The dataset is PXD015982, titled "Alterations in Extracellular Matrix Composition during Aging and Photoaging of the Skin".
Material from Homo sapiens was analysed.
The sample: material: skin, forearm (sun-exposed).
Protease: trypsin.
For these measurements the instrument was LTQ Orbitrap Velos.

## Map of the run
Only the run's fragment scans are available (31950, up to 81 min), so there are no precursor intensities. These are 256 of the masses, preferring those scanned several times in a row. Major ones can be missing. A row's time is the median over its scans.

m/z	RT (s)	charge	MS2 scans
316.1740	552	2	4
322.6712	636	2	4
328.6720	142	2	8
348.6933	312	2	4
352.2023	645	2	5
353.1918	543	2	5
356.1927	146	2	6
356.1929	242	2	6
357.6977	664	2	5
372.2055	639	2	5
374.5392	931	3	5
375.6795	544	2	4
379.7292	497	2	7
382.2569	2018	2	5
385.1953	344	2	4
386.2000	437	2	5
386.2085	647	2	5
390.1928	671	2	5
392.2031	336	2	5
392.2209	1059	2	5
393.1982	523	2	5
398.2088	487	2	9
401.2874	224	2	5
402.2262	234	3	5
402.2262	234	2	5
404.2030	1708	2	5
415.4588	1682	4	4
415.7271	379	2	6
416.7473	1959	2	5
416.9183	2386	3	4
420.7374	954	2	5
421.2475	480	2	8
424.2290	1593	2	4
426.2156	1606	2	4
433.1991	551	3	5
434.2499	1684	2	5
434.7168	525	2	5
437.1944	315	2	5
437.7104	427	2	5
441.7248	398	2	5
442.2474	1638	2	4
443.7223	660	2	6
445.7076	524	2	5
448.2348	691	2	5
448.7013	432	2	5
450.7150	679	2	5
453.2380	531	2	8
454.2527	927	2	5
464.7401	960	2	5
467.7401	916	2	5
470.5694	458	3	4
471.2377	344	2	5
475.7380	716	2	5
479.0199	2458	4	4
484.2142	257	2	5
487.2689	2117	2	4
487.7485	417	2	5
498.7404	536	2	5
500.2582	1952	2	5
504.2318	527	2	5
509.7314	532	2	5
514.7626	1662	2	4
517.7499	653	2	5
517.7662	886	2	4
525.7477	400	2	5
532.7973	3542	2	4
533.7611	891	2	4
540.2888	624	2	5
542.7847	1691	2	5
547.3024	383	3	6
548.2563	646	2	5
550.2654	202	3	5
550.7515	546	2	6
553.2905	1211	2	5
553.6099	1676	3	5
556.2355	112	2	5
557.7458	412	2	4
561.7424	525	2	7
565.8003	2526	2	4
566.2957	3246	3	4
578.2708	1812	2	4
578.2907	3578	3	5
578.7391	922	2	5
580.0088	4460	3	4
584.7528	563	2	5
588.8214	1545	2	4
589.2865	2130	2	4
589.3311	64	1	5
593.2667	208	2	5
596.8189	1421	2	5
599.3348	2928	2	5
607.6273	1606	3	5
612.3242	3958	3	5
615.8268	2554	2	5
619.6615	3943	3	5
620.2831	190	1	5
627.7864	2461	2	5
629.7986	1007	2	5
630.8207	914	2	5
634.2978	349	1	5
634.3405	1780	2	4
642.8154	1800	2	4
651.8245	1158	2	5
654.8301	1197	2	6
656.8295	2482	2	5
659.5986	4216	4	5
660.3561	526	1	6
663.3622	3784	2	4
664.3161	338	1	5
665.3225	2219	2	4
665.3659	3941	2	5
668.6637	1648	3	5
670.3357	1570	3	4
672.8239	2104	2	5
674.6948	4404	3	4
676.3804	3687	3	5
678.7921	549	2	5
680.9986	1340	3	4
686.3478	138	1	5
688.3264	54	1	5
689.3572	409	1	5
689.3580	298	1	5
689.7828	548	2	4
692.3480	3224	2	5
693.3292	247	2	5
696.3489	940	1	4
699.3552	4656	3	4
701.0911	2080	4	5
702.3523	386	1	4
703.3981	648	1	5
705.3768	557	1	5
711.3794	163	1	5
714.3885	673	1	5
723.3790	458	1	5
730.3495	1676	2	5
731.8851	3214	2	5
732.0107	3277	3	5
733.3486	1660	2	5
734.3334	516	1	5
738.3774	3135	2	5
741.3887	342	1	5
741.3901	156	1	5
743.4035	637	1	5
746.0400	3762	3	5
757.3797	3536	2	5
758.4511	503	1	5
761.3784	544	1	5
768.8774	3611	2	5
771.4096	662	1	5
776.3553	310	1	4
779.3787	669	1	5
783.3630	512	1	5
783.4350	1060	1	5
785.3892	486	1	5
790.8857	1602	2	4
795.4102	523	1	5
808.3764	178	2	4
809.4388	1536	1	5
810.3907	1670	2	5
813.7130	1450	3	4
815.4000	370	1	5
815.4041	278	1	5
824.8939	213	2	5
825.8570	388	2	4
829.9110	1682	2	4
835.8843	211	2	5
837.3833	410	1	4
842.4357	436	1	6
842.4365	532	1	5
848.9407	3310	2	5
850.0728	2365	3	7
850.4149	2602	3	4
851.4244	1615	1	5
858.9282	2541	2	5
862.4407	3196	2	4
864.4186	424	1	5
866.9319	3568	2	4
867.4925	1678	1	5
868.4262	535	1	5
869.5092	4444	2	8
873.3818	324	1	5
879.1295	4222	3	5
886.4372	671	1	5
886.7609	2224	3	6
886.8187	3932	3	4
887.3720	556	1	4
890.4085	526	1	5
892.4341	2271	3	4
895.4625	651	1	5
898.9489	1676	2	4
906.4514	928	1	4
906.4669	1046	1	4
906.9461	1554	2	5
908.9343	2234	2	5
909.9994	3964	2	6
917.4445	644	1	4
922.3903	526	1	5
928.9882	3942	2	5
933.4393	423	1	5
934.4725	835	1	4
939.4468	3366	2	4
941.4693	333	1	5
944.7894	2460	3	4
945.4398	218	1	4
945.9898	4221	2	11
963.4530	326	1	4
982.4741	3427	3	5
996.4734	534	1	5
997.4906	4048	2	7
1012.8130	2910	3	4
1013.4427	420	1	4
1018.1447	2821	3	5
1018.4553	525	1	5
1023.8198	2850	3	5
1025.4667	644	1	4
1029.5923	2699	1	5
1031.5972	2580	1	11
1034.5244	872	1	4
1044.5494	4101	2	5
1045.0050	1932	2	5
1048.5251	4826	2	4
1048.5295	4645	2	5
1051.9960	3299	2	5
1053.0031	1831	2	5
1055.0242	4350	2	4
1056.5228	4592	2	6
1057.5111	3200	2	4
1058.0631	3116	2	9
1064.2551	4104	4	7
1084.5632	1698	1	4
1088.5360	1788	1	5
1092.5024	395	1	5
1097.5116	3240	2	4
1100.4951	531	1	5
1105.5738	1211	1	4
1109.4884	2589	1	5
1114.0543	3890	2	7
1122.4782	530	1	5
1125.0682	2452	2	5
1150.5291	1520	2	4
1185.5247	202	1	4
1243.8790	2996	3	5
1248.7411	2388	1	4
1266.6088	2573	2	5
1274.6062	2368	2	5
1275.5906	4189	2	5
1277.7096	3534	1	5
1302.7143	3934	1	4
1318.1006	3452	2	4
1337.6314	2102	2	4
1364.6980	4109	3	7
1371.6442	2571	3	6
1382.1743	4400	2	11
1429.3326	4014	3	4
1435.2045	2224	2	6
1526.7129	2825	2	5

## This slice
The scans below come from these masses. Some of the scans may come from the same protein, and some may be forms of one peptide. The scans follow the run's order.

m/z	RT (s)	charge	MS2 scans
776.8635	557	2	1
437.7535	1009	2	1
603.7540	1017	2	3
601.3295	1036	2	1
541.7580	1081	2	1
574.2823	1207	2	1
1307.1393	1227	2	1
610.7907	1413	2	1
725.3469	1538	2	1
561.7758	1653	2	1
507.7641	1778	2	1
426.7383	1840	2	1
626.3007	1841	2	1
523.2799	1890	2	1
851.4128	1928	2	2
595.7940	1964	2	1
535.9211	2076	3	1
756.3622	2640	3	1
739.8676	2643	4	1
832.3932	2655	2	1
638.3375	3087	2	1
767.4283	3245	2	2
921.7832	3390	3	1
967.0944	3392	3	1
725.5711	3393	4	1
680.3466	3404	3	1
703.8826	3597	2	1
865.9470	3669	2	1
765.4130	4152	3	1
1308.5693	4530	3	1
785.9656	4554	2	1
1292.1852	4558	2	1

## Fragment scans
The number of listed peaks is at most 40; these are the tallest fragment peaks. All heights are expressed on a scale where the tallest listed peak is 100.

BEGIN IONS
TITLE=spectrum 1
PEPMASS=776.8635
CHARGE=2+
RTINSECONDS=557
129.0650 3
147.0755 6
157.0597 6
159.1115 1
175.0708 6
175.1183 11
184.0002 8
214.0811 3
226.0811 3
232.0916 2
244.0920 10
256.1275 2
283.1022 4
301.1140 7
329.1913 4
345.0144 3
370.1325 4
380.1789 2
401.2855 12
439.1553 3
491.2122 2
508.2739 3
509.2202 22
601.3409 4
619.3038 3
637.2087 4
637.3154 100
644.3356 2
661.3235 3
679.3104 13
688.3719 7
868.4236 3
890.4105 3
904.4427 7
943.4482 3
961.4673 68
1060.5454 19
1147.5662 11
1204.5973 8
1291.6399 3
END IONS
Proposed peptide: SSSSGSVGESSSK(cam)GPR
ID confidence: leaning
Identified fragments: 147.0755 a2, 157.0597 b2-18, 175.0708 b2, 175.1183 y1, 214.0811 int. SSG-18, 232.0916 int. SSG, 244.0920 b3-18, 329.1913 y3, 601.3409 y5, 637.3154 y13-18^2, 688.3719 y6, 904.4427 y8, 943.4482 y9-18, 961.4673 y9, 1060.5454 y10, 1147.5662 y11, 1204.5973 y12

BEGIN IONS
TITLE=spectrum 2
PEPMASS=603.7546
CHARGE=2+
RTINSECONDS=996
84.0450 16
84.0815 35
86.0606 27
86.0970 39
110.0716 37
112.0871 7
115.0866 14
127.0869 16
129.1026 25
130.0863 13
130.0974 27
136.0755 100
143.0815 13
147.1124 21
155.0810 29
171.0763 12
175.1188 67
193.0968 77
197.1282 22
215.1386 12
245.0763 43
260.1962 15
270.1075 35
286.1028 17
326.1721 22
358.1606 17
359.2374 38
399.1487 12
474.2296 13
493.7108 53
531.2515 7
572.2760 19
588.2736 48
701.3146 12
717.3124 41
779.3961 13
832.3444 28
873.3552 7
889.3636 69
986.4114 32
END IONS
Proposed peptide: GYPGDEGGP(ox)GER
ID confidence: leaning
Identified fragments: 84.0450 Imm-E-18, 112.0871 Imm-R-17, 127.0869 int. PG-28, 136.0755 Imm-Y, 143.0815 int. GP(ox)-28, 155.0810 int. PG, 171.0763 int. GP(ox), 175.1188 y1, 193.0968 a2, 245.0763 int. DE, 270.1075 int. PGD, 399.1487 int. PGDE, 474.2296 y4, 493.7108 y10^2, 531.2515 y5, 588.2736 y6, 717.3124 y7, 832.3444 y8, 889.3636 y9, 986.4114 y10

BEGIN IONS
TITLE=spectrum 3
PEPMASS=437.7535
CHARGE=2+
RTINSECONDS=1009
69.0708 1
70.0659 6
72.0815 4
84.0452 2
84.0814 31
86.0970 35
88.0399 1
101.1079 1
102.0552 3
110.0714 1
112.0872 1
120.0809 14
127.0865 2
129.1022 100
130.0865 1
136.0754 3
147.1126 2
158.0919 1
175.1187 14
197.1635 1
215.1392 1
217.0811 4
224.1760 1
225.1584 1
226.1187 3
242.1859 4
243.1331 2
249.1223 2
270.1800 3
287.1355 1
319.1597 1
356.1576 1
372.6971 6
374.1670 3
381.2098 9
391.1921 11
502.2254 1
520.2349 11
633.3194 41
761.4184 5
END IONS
Proposed peptide: IKLESER
ID confidence: confident
Identified fragments: 84.0452 Imm-E-18, 84.0814 Imm-K-17, 86.0970 Imm-L/I, 101.1079 Imm-K, 102.0552 Imm-E, 112.0872 Imm-R-17, 158.0919 y1-17, 175.1187 y1, 215.1392 int. LE-28, 217.0811 int. ES, 224.1760 b2-18, 225.1584 b2-17, 242.1859 b2, 243.1331 int. LE, 287.1355 y2-17, 372.6971 y6-17^2, 374.1670 y3-17, 381.2098 y6^2, 391.1921 y3, 502.2254 y4-18, 520.2349 y4, 633.3194 y5, 761.4184 y6

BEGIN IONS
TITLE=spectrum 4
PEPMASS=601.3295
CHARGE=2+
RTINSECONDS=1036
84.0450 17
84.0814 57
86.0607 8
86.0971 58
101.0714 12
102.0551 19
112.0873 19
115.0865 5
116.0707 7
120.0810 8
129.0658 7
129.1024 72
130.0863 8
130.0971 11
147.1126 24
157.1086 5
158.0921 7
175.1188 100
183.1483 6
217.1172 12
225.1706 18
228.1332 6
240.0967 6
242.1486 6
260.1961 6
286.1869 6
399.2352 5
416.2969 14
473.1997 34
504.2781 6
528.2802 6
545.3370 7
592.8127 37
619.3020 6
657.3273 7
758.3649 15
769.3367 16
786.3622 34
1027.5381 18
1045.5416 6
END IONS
Proposed peptide: RLEEEEIKR
ID confidence: confident
Identified fragments: 84.0450 Imm-E-18, 84.0814 Imm-K-17, 86.0971 Imm-L/I, 102.0551 Imm-E, 112.0873 Imm-R-17, 157.1086 y1-18, 158.0921 y1-17, 175.1188 y1, 286.1869 y2-17, 399.2352 b3, 416.2969 y3, 528.2802 b4, 545.3370 y4, 592.8127 p-17^2, 657.3273 b5, 758.3649 a6, 769.3367 b6-17, 786.3622 b6, 1027.5381 b8, 1045.5416 y8

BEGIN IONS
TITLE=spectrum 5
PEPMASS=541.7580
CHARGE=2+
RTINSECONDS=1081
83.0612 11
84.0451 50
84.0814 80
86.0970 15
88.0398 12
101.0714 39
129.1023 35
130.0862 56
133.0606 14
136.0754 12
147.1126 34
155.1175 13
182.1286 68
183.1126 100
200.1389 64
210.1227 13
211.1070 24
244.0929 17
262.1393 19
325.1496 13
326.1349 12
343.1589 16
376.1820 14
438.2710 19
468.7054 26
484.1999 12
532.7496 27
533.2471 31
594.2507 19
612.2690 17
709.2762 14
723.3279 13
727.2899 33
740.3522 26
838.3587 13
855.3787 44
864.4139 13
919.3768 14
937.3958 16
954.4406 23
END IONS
Proposed peptide: unidentified

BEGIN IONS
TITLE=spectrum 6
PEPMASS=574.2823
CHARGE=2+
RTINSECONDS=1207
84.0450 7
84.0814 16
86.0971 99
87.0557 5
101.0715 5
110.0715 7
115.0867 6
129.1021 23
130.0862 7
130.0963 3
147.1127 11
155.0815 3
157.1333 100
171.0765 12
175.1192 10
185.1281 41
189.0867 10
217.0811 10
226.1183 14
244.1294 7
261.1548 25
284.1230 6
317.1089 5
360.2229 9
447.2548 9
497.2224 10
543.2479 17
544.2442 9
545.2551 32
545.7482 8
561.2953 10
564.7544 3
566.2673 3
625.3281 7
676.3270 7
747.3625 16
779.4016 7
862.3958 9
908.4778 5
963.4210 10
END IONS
Proposed peptide: ALTDADNSVNK
ID confidence: confident
Identified fragments: 84.0814 Imm-K-17, 86.0971 Imm-L/I, 87.0557 Imm-N, 129.1021 y1-18, 130.0862 y1-17, 147.1127 y1, 157.1333 a2, 185.1281 b2, 189.0867 int. TD-28, 217.0811 int. TD, 244.1294 y2-17, 261.1548 y2, 317.1089 int. DNS, 360.2229 y3, 447.2548 y4, 561.2953 y5, 676.3270 y6, 747.3625 y7, 862.3958 y8

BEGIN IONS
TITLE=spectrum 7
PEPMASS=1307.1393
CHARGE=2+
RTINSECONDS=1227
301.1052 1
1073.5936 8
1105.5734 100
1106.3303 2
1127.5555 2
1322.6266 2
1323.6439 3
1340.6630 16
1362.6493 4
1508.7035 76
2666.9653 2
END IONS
Proposed peptide: unassigned

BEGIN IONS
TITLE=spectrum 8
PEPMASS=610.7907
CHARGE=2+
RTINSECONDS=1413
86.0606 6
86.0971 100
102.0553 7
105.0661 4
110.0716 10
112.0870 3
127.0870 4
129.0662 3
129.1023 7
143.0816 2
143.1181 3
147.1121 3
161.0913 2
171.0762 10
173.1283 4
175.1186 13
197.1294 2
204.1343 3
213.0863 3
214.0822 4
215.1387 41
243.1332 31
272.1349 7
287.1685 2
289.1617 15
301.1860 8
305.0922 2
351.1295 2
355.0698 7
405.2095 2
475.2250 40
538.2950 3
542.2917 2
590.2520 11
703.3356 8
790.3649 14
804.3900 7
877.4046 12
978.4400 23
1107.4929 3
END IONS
Proposed peptide: IETSSLDGENR
ID confidence: confident
Identified fragments: 86.0971 Imm-L/I, 102.0553 Imm-E, 112.0870 Imm-R-17, 175.1186 y1, 215.1387 a2, 243.1332 b2, 272.1349 y2-17, 289.1617 y2, 475.2250 y4, 590.2520 y5, 703.3356 y6, 790.3649 y7, 877.4046 y8, 978.4400 y9, 1107.4929 y10

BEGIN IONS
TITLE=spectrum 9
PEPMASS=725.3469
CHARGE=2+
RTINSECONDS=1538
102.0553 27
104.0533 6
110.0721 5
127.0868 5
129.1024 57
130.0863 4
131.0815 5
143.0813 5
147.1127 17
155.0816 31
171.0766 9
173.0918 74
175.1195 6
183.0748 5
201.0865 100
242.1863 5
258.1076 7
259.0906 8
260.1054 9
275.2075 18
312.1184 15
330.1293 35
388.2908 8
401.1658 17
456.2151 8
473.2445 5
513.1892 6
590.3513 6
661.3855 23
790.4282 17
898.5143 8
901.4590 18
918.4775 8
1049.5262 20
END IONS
Proposed peptide: AEEAMQEASDLKK
ID confidence: confident
Identified fragments: 102.0553 Imm-E, 104.0533 Imm-M, 129.1024 y1-18, 130.0863 y1-17, 147.1127 y1, 173.0918 a2, 183.0748 b2-18, 201.0865 b2, 242.1863 int. LK, 258.1076 int. QE, 259.0906 int. EE, 260.1054 int. MQ, 275.2075 y2, 312.1184 b3-18, 330.1293 b3, 388.2908 y3, 401.1658 b4, 590.3513 y5, 661.3855 y6, 790.4282 y7, 901.4590 y8-17, 1049.5262 y9

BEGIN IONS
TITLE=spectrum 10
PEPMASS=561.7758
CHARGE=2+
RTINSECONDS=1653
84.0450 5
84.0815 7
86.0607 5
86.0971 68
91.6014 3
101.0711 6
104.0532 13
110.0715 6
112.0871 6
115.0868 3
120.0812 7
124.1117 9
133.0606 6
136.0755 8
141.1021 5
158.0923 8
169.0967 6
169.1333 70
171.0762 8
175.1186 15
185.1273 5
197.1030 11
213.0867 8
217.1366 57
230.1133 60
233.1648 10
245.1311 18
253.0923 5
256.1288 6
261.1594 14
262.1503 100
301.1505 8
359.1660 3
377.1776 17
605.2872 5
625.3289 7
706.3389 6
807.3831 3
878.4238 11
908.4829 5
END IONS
Proposed peptide: IMATTIDN(deam)SR
ID confidence: confident
Identified fragments: 86.0971 Imm-L/I, 104.0532 Imm-M, 112.0871 Imm-R-17, 158.0923 y1-17, 175.1186 y1, 217.1366 a2, 245.1311 b2, 262.1503 y2, 359.1660 y3-18, 377.1776 y3, 605.2872 y5, 706.3389 y6, 807.3831 y7, 878.4238 y8

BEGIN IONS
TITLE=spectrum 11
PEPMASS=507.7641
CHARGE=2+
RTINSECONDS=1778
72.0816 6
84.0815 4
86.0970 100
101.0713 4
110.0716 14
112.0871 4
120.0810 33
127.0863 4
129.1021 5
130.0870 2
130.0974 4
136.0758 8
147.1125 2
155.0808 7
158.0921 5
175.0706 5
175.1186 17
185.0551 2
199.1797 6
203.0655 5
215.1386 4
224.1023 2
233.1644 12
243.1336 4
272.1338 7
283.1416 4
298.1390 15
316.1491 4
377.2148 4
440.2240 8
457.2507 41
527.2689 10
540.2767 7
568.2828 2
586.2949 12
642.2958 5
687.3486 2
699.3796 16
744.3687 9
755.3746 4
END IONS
Proposed peptide: DSILEPANR
ID confidence: confident
Identified fragments: 86.0970 Imm-L/I, 112.0871 Imm-R-17, 158.0921 y1-17, 175.0706 a2, 175.1186 y1, 185.0551 b2-18, 203.0655 b2, 215.1386 int. LE-28, 243.1336 int. LE, 272.1338 y2-17, 283.1416 int. PAN, 298.1390 b3-18, 316.1491 b3, 440.2240 y4-17, 457.2507 y4, 568.2828 y5-18, 586.2949 y5, 699.3796 y6

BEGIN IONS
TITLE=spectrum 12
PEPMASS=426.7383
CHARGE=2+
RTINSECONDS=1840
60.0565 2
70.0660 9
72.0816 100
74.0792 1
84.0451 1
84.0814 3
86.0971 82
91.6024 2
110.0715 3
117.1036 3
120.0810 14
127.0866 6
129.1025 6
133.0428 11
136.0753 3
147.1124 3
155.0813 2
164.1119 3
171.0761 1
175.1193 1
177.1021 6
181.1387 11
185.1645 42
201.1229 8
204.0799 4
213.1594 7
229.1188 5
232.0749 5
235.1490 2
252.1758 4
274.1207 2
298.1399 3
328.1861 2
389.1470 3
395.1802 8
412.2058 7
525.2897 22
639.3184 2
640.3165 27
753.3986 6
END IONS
Proposed peptide: VLDGVMGR(+6)
ID confidence: fairly confident
Identified fragments: 72.0816 Imm-V, 86.0971 Imm-L/I, 164.1119 y1-17, 181.1387 y1, 185.1645 a2, 201.1229 int. LD-28, 213.1594 b2, 229.1188 int. LD, 328.1861 b3, 525.2897 y5, 640.3165 y6, 753.3986 y7

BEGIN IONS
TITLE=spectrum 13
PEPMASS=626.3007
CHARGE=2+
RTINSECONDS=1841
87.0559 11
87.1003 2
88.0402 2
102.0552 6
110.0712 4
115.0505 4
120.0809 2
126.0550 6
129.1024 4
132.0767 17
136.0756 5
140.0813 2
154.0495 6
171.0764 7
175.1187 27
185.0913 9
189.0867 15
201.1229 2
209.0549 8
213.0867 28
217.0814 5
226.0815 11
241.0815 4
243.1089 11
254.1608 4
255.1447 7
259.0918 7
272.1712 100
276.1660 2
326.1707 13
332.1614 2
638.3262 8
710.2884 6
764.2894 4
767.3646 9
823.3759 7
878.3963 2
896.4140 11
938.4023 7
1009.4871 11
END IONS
Proposed peptide: NQLEENTFTR
ID confidence: confident
Identified fragments: 87.0559 a1, 102.0552 Imm-E, 120.0809 Imm-F, 175.1187 y1, 226.0815 b2-17, 243.1089 b2, 276.1660 y2, 638.3262 y5, 767.3646 y6, 878.3963 y7-18, 896.4140 y7, 1009.4871 y8

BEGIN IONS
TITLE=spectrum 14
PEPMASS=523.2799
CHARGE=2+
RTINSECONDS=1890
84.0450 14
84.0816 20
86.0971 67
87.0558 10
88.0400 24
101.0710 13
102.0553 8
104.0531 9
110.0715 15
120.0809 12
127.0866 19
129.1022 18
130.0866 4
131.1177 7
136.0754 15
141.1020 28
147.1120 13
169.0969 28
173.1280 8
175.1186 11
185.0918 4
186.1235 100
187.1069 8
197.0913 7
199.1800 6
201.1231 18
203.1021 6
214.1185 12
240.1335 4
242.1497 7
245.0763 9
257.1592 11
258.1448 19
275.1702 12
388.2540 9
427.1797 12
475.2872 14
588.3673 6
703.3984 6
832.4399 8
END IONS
Proposed peptide: NVEDISLQK
ID confidence: confident
Identified fragments: 84.0450 Imm-E-18, 84.0816 Imm-K-17, 86.0971 Imm-L/I, 87.0558 a1, 88.0400 Imm-D, 101.0710 Imm-Q, 102.0553 Imm-E, 129.1022 y1-18, 130.0866 y1-17, 147.1120 y1, 173.1280 int. IS-28, 186.1235 a2, 197.0913 b2-17, 201.1231 int. IS, 214.1185 b2, 242.1497 int. LQ, 245.0763 int. ED, 257.1592 y2-18, 258.1448 y2-17, 275.1702 y2, 388.2540 y3, 475.2872 y4, 588.3673 y5, 703.3984 y6, 832.4399 y7

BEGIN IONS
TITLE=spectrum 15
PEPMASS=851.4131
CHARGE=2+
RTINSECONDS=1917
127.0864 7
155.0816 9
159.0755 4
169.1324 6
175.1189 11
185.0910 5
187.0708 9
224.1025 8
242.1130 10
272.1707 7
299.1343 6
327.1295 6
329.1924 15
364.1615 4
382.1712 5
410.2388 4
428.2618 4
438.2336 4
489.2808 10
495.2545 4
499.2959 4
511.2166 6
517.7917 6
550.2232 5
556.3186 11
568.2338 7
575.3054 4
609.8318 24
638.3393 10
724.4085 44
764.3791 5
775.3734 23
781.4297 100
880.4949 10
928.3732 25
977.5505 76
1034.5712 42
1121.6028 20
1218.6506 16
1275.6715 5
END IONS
Proposed peptide: unassigned

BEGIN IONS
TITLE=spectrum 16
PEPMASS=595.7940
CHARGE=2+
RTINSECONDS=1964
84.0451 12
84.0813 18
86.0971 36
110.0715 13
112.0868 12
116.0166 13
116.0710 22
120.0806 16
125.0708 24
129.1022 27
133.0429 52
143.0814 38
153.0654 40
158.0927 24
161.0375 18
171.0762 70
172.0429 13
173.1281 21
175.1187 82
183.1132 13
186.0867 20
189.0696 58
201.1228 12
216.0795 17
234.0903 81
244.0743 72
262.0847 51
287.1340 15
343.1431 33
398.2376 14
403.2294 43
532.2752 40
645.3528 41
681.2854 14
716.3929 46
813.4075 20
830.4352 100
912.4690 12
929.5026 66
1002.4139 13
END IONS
Proposed peptide: C(cam)TVNALEVER
ID confidence: confident
Identified fragments: 84.0451 Imm-E-18, 86.0971 Imm-L/I, 112.0868 Imm-R-17, 133.0429 a1, 158.0927 y1-17, 173.1281 int. TV-28, 175.1187 y1, 183.1132 int. TV-18, 186.0867 int. NA, 201.1228 int. TV, 234.0903 a2, 244.0743 b2-18, 262.0847 b2, 287.1340 y2-17, 343.1431 b3-18, 398.2376 int. VNAL, 403.2294 y3, 532.2752 y4, 645.3528 y5, 716.3929 y6, 813.4075 y7-17, 830.4352 y7, 912.4690 y8-17, 929.5026 y8

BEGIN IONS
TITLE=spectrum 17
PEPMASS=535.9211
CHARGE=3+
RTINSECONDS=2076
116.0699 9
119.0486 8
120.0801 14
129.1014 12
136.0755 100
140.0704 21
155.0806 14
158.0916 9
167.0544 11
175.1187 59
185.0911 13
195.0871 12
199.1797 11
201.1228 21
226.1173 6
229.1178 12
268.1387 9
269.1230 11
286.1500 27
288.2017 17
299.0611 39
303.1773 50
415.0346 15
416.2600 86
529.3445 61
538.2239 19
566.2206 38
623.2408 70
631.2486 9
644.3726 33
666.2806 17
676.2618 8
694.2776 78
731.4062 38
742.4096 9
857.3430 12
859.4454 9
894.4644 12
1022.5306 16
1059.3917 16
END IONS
Proposed peptide: ETSEHGAYSDLLQR
ID confidence: confident
Identified fragments: 136.0755 Imm-Y, 158.0916 y1-17, 175.1187 y1, 195.0871 int. HG, 201.1228 int. DL-28, 229.1178 int. DL, 286.1500 y2-17, 303.1773 y2, 416.2600 y3, 529.3445 y4, 566.2206 b5-18, 623.2408 b6-18, 644.3726 y5, 694.2776 b7-18, 731.4062 y6, 857.3430 b8-18, 894.4644 y7, 1022.5306 y9, 1059.3917 b10-18

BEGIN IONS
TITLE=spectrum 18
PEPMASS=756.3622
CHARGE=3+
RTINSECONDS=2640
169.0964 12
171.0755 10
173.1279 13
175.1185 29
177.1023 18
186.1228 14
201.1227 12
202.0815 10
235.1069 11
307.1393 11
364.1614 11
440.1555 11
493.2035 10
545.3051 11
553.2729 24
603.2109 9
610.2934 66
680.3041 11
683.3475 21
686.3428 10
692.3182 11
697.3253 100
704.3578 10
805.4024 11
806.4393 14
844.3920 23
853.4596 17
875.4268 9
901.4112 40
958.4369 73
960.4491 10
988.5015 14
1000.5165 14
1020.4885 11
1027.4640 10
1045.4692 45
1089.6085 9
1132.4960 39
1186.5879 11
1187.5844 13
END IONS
Proposed peptide: ISSSK(cam)GSLGGGFSSGGFSGGSFSR
ID confidence: leaning
Identified fragments: 173.1279 a2, 175.1185 y1, 201.1227 b2, 202.0815 int. SGG, 235.1069 int. FS, 553.2729 y5, 610.2934 y6, 680.3041 y7-17, 686.3428 b7-18, 697.3253 y7, 704.3578 b7, 844.3920 y8, 901.4112 y9, 958.4369 y10, 988.5015 b11, 1027.4640 y11-18, 1045.4692 y11, 1132.4960 y12

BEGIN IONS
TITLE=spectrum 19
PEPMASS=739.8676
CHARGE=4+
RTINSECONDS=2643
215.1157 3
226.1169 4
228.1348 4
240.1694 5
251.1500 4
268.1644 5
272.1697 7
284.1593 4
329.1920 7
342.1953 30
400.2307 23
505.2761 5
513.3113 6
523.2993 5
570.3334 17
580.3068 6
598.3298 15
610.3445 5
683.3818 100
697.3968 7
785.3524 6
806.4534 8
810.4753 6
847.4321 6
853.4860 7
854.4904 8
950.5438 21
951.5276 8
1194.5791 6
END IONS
Proposed peptide: none found

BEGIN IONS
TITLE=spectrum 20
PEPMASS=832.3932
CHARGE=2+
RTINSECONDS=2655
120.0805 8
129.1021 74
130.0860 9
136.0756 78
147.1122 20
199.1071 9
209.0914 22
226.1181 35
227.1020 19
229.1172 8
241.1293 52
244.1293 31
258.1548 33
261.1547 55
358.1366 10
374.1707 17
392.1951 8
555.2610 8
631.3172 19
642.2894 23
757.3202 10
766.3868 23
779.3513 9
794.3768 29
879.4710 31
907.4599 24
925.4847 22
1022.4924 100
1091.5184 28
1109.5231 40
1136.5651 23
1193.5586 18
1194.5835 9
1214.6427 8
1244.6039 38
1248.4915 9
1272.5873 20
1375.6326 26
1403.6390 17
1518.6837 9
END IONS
Proposed peptide: TRPEFYLN(deam)SYMNK
ID confidence: confident
Identified fragments: 120.0805 Imm-F, 129.1021 y1-18, 130.0860 y1-17, 136.0756 Imm-Y, 147.1122 y1, 199.1071 int. PE-28, 209.0914 int. PE-18, 227.1020 int. PE, 229.1172 int. LN(deam), 241.1293 b2-17, 244.1293 y2-17, 258.1548 b2, 261.1547 y2, 374.1707 int. PEF, 392.1951 y3, 555.2610 y4, 631.3172 b5, 642.2894 y5, 757.3202 y6, 766.3868 a6, 794.3768 b6, 879.4710 a7, 907.4599 b7, 1022.4924 b8, 1091.5184 b9-18, 1109.5231 b9, 1272.5873 b10

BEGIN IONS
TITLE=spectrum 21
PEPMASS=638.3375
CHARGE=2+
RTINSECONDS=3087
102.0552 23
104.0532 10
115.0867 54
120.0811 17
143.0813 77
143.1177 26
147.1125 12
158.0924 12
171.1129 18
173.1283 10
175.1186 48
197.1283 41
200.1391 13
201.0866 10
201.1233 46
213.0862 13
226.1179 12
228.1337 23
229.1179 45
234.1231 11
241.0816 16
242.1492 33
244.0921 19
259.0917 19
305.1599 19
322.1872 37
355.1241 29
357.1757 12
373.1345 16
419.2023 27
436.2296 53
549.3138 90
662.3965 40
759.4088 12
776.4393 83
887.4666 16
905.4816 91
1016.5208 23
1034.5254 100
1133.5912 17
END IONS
Proposed peptide: AAVEENLLNFR
ID confidence: confident
Identified fragments: 102.0552 Imm-E, 115.0867 a2, 120.0811 Imm-F, 143.0813 b2, 143.1177 int. AV-28, 158.0924 y1-17, 171.1129 int. AV, 175.1186 y1, 200.1391 int. NL-28, 201.1233 int. VE-28, 228.1337 int. NL, 229.1179 int. VE, 241.0816 int. EE-18, 242.1492 b3, 244.0921 int. EN, 259.0917 int. EE, 305.1599 y2-17, 322.1872 y2, 355.1241 int. EEN-18, 357.1757 int. ENL, 373.1345 int. EEN, 419.2023 y3-17, 436.2296 y3, 549.3138 y4, 662.3965 y5, 759.4088 y6-17, 776.4393 y6, 887.4666 y7-18, 905.4816 y7, 1016.5208 y8-18, 1034.5254 y8, 1133.5912 y9

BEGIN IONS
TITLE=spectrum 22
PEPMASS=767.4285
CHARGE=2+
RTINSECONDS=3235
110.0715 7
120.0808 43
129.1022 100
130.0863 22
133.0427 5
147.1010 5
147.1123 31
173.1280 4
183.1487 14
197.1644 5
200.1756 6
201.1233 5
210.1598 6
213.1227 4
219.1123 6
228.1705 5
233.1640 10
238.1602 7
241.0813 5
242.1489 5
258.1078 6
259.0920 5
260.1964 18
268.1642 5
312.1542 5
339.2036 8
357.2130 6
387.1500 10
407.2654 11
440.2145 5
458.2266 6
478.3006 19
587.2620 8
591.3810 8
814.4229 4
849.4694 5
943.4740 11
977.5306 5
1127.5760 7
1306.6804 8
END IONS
Proposed peptide: KVESLQEEIAFLK
ID confidence: confident
Identified fragments: 120.0808 Imm-F, 129.1022 y1-18, 130.0863 y1-17, 147.1123 y1, 173.1280 int. SL-28, 200.1756 a2, 201.1233 int. SL, 210.1598 b2-18, 219.1123 int. AF, 228.1705 b2, 241.0813 int. EE-18, 242.1489 int. LQ, 258.1078 int. QE, 259.0920 int. EE, 260.1964 y2, 339.2036 b3-18, 357.2130 b3, 387.1500 int. QEE, 407.2654 y3, 458.2266 int. ESLQ, 478.3006 y4, 591.3810 y5, 814.4229 b7, 849.4694 y7, 943.4740 b8, 977.5306 y8, 1127.5760 b10, 1306.6804 y11

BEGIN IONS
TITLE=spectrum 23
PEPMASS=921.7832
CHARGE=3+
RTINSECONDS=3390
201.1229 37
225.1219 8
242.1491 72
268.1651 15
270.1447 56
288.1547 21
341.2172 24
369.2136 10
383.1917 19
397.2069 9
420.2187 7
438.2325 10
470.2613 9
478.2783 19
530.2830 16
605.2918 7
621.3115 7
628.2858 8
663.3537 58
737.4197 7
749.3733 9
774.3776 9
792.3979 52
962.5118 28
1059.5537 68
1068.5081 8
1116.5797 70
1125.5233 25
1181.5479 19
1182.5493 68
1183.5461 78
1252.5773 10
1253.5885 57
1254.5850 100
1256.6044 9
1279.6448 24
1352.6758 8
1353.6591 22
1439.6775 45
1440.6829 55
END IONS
Proposed peptide: LQVEPAVDTSGVQC(cam)YGPGIEGQGVFR
ID confidence: fairly confident
Identified fragments: 225.1219 b2-17, 242.1491 b2, 268.1651 int. PAV, 341.2172 b3, 383.1917 int. PAVD, 397.2069 int. VEPA, 470.2613 b4, 478.2783 y4, 530.2830 y10^2, 663.3537 y6, 737.4197 b7, 792.3979 y7, 962.5118 y9, 1059.5537 y10, 1116.5797 y11, 1279.6448 y12, 1439.6775 y13, 1440.6829 y13 M+1

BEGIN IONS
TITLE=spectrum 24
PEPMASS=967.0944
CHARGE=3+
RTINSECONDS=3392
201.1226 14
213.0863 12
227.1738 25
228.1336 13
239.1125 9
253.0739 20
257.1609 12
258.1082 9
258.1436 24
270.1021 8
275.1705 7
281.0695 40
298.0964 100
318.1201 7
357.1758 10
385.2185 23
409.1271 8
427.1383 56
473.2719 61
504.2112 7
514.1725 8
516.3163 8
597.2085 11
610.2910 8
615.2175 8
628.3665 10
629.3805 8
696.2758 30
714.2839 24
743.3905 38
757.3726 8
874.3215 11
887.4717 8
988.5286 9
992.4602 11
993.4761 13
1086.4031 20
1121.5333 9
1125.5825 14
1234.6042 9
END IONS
Proposed peptide: C(cam)HESTVC(cam)PDYQSYFHTIEELQQK
ID confidence: confident
Identified fragments: 201.1226 int. TV, 213.0863 int. PD, 239.1125 int. HT, 257.1609 y2-18, 258.1436 y2-17, 270.1021 a2, 275.1705 y2, 298.0964 b2, 385.2185 y3-18, 409.1271 b3-18, 427.1383 b3, 504.2112 int. PDYQ, 514.1725 b4, 516.3163 y4, 597.2085 b5-18, 615.2175 b5, 696.2758 b6-18, 714.2839 b6, 757.3726 y6-17, 874.3215 b7, 887.4717 y7, 988.5286 y8, 1086.4031 b9, 1125.5825 y9

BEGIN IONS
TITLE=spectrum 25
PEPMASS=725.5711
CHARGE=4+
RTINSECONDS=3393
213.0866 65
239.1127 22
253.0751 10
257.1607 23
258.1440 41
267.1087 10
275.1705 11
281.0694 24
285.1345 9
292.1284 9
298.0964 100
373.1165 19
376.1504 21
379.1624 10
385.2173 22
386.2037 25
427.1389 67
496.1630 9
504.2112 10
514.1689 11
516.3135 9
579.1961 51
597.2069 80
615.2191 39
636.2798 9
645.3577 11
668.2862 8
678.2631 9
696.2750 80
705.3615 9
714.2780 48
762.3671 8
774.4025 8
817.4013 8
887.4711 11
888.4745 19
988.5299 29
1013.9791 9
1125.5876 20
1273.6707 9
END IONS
Same neutral mass as scan 24, at another charge and at about the same time. Shared peaks include scan 24's b4, b5, b6, y2, y4, y7, y8 and y9.
Proposed peptide: C(cam)HESTVC(cam)PDYQSYFHTIEELQQK
ID confidence: confident
Identified fragments: 213.0866 int. PD, 239.1127 int. HT, 257.1607 y2-18, 258.1440 y2-17, 267.1087 int. HE, 275.1705 y2, 285.1345 int. FH, 292.1284 int. YQ, 298.0964 b2, 373.1165 int. C(cam)PD, 376.1504 int. PDY, 379.1624 int. YQS, 385.2173 y3-18, 386.2037 y3-17, 427.1389 b3, 496.1630 b4-18, 504.2112 int. PDYQ, 514.1689 b4, 516.3135 y4, 597.2069 b5-18, 615.2191 b5, 645.3577 y5, 696.2750 b6-18, 714.2780 b6, 774.4025 y6, 817.4013 y13-17^2, 887.4711 y7, 988.5299 y8, 1125.5876 y9

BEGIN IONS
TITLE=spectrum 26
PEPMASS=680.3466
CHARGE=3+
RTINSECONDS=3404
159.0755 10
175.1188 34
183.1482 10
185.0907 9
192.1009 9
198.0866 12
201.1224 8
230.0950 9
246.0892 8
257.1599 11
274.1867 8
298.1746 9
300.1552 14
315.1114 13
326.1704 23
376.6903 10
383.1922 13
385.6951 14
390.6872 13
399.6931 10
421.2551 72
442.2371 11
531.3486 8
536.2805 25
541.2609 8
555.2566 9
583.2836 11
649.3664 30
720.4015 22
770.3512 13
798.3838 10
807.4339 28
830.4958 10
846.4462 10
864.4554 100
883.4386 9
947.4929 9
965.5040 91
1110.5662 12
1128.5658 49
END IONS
Proposed peptide: M(ox)KPLD(-h2o)GSALYTGSALDFVR
ID confidence: tentative
Other possibilities: MKP(ox)LD(-h2o)GSALYTGSALDFVR (doubtful); M(ox)KPLDGS(-h2o)ALYTGSALDFVR (doubtful)
The peaks do not settle the modification site.
Identified fragments for the first candidate: 159.0755 int. SA, 175.1188 y1, 257.1599 y2-17, 274.1867 y2, 300.1552 int. ALD, 390.6872 b8-18^2, 399.6931 b8^2, 421.2551 y3, 536.2805 y4, 583.2836 b5, 649.3664 y5, 720.4015 y6, 798.3838 b8, 807.4339 y7, 846.4462 y8-18, 864.4554 y8, 947.4929 y9-18, 965.5040 y9, 1128.5658 y10

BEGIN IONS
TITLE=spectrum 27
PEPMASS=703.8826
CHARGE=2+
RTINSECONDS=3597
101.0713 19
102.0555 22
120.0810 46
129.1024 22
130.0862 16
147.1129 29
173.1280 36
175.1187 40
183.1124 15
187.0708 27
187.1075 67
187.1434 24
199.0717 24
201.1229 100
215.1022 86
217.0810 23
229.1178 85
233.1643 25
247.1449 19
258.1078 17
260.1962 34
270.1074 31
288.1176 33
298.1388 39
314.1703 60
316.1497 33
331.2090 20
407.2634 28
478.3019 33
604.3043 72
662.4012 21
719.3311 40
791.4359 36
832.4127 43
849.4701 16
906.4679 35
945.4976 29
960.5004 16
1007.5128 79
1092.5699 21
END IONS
Proposed peptide: no confident match
A peptide near this m/z would explain some peaks: DVVFLLDGSEGVR (2+), giving 175.1187 y1, 215.1022 b2, 314.1703 b3, 331.2090 y3, 604.3043 y6, 719.3311 y7, 832.4127 y8, 945.4976 y9, 1092.5699 y10

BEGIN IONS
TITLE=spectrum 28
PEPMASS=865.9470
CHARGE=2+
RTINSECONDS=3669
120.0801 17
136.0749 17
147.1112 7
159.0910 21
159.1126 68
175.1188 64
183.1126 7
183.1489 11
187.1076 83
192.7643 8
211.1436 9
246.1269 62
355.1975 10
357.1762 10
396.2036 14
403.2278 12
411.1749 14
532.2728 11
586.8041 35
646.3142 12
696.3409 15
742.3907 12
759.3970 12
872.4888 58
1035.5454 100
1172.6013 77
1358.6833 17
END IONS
Proposed peptide: SVVSWHYLINEIDR
ID confidence: confident
Identified fragments: 136.0749 Imm-Y, 159.0910 Imm-W, 159.1126 a2, 175.1188 y1, 187.1076 b2, 355.1975 b4-18, 357.1762 int. INE, 403.2278 y3, 411.1749 int. SWH, 532.2728 y4, 586.8041 y9^2, 646.3142 y5, 696.3409 b6, 759.3970 y6, 872.4888 y7, 1035.5454 y8, 1172.6013 y9, 1358.6833 y10

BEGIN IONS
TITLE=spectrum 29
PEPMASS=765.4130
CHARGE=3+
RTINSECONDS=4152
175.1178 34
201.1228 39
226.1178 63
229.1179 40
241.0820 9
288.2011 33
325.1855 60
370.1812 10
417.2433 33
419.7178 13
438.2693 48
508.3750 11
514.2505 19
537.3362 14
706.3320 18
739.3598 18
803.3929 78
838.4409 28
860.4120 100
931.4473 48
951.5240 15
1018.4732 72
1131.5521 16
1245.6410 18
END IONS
Proposed peptide: VEEGVPQVLVLISAGPSSDEIR
ID confidence: confident
Identified fragments: 175.1178 y1, 201.1228 a2, 226.1178 int. PQ, 229.1179 b2, 288.2011 y2, 325.1855 int. VPQ, 417.2433 y3, 438.2693 int. PQVL, 514.2505 b5, 537.3362 int. PQVLV, 706.3320 y6, 739.3598 b7, 803.3929 y7, 838.4409 b8, 860.4120 y8, 931.4473 y9, 951.5240 b9, 1018.4732 y10, 1131.5521 y11

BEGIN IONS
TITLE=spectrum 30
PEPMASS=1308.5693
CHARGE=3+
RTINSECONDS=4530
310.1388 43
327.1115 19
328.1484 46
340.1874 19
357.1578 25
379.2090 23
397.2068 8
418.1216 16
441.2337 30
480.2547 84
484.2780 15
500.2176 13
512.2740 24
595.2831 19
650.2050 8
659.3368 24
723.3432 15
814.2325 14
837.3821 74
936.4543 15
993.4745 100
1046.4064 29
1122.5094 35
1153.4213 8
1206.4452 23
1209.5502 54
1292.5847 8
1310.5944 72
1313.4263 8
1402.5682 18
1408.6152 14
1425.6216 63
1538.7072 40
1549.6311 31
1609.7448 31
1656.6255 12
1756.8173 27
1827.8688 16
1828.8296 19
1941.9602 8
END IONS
Proposed peptide: C(cam)P(ox)C(cam)C(cam)YGPLEC(cam)PVFPTELAFALDTSEGVNQDTFGR
ID confidence: tentative
Other possibilities: C(cam)PC(cam)C(cam)YGP(ox)LEC(cam)PVFPTELAFALDTSEGVNQDTFGR (doubtful)
The peaks do not settle the modification site.
Identified fragments for the first candidate: 310.1388 int. PTE-18, 328.1484 int. PTE, 340.1874 int. PLE, 357.1578 int. C(cam)PV, 379.2090 y3, 397.2068 int. GPLE, 441.2337 int. PTEL, 480.2547 y4, 500.2176 int. PLEC(cam), 512.2740 int. PTELA, 595.2831 y5, 659.3368 int. PTELAF, 723.3432 y6, 814.2325 b6, 837.3821 y7, 936.4543 y8, 993.4745 y9, 1122.5094 y10, 1153.4213 b9, 1209.5502 y11, 1292.5847 y12-18, 1310.5944 y12, 1313.4263 b10, 1425.6216 y13, 1538.7072 y14, 1609.7448 y15, 1656.6255 b13, 1756.8173 y16, 1827.8688 y17

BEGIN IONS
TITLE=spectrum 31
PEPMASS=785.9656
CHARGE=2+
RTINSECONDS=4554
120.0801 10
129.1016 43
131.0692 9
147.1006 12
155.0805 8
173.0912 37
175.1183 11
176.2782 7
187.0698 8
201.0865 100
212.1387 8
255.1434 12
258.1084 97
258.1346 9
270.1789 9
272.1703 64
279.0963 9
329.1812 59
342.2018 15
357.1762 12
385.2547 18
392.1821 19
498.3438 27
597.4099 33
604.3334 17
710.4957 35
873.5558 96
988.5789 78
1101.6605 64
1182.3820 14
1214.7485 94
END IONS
Proposed peptide: AEGVLLDYLVLLPR
ID confidence: confident
Identified fragments: 173.0912 a2, 175.1183 y1, 187.0698 int. EG, 201.0865 b2, 255.1434 y2-17, 258.1084 b3, 270.1789 int. GVL, 272.1703 y2, 279.0963 int. DY, 329.1812 a4, 342.2018 int. LLD, 357.1762 b4, 385.2547 y3, 392.1821 int. LDY, 498.3438 y4, 597.4099 y5, 710.4957 y6, 873.5558 y7, 988.5789 y8, 1101.6605 y9, 1214.7485 y10

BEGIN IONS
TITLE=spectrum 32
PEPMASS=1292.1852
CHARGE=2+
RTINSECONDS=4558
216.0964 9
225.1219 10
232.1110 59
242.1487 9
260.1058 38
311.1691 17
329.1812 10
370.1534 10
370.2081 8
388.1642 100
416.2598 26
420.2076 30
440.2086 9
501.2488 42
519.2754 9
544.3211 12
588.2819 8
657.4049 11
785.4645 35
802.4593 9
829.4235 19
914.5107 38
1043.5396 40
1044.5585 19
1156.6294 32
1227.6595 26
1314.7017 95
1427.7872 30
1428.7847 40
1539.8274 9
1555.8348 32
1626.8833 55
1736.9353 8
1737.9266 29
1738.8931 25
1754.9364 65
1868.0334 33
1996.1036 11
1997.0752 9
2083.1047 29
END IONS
Proposed peptide: C(cam)VQLSQIQAQISALEEQLQQIR
ID confidence: confident
Identified fragments: 216.0964 int. SQ, 232.1110 a2, 242.1487 int. QL, 260.1058 b2, 311.1691 int. QLS-18, 329.1812 int. QLS, 370.1534 b3-18, 370.2081 int. QIQ, 388.1642 b3, 416.2598 y3, 501.2488 b4, 544.3211 y4, 588.2819 b5, 657.4049 y5, 785.4645 y6, 829.4235 b7, 914.5107 y7, 1043.5396 y8, 1156.6294 y9, 1227.6595 y10, 1314.7017 y11, 1427.7872 y12, 1428.7847 y12 M+1, 1555.8348 y13, 1626.8833 y14, 1736.9353 y15-18, 1737.9266 y15-17, 1754.9364 y15, 1868.0334 y16, 1996.1036 y17, 2083.1047 y18

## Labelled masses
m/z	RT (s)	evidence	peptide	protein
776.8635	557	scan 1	SSSSGSVGESSSK(cam)GPR (uncertain)	KRT10 (or a close relative), if the peptide is right
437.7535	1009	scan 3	IKLESER	KRT38 (or a close relative)
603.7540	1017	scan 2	GYPGDEGGP(ox)GER (uncertain)	COL6A3, if the peptide is right
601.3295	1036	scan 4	RLEEEEIKR	DST
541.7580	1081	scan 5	no label	-
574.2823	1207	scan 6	ALTDADNSVNK	LAMA3
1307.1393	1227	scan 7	no label	-
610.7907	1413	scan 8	IETSSLDGENR	NID2
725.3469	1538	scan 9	AEEAMQEASDLKK	DST
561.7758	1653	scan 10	IMATTIDN(deam)SR	KRT15 (or a close relative)
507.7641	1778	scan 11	DSILEPANR	COL6A6
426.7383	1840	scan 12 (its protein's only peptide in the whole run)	VLDGVMGR(+6)	IQCA1 (rests on one peptide)
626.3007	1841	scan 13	NQLEENTFTR	DST
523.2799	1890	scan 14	NVEDISLQK	DST
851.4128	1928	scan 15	no label	-
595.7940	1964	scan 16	C(cam)TVNALEVER	KRT38 (or a close relative)
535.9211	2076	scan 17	ETSEHGAYSDLLQR	DST
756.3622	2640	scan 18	ISSSK(cam)GSLGGGFSSGGFSGGSFSR (uncertain)	KRT10 (or a close relative), if the peptide is right
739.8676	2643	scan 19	no label	-
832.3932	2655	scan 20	TRPEFYLN(deam)SYMNK	COL6A3
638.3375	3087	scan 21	AAVEENLLNFR	DST
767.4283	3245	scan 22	KVESLQEEIAFLK	VIM
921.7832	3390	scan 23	LQVEPAVDTSGVQC(cam)YGPGIEGQGVFR	FLNA
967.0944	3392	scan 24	C(cam)HESTVC(cam)PDYQSYFHTIEELQQK	KRT38 (or a close relative)
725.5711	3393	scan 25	C(cam)HESTVC(cam)PDYQSYFHTIEELQQK	KRT38 (or a close relative)
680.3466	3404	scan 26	M(ox)KPLD(-h2o)GSALYTGSALDFVR (uncertain)	COL6A3, if the peptide is right
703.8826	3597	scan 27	no label	-
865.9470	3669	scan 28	SVVSWHYLINEIDR	DST (or a close relative)
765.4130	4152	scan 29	VEEGVPQVLVLISAGPSSDEIR	COL6A3
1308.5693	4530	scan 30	C(cam)P(ox)C(cam)C(cam)YGPLEC(cam)PVFPTELAFALDTSEGVNQDTFGR (only a guess)	COL6A3, if the peptide is right
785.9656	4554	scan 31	AEGVLLDYLVLLPR	LAMA3
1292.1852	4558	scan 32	C(cam)VQLSQIQAQISALEEQLQQIR	KRT10 (or a close relative)

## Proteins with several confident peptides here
- Scans 3, 16, 24 and 25: 3 peptides of Keratin, type I cuticular Ha8 (KRT38, O76015). These scans cover residues 142-164, 191-197 and 325-334 of its 456 residues. 2 of the peptides could also come from a close relative.
- Scans 4, 9, 13, 14, 17, 21 and 28: 7 peptides of Isoform 3 of Dystonin (DST, Q03001-3). These scans cover residues 649-662, 1101-1109, 1112-1125, 1178-1186, 1229-1249 and 1452-1464 of its 2649 residues. 1 of the peptides could also come from a close relative.
- Scans 6 and 31: 2 peptides of Laminin subunit alpha-3 (LAMA3, Q16787). These scans cover residues 852-865 and 2331-2341 of its 3333 residues.
- Scans 20 and 29: 2 peptides of Collagen alpha-3(VI) chain (COL6A3, P12111). These scans cover residues 342-363 and 1076-1088 of its 3177 residues. Scans 2, 26 and 30 may belong here too.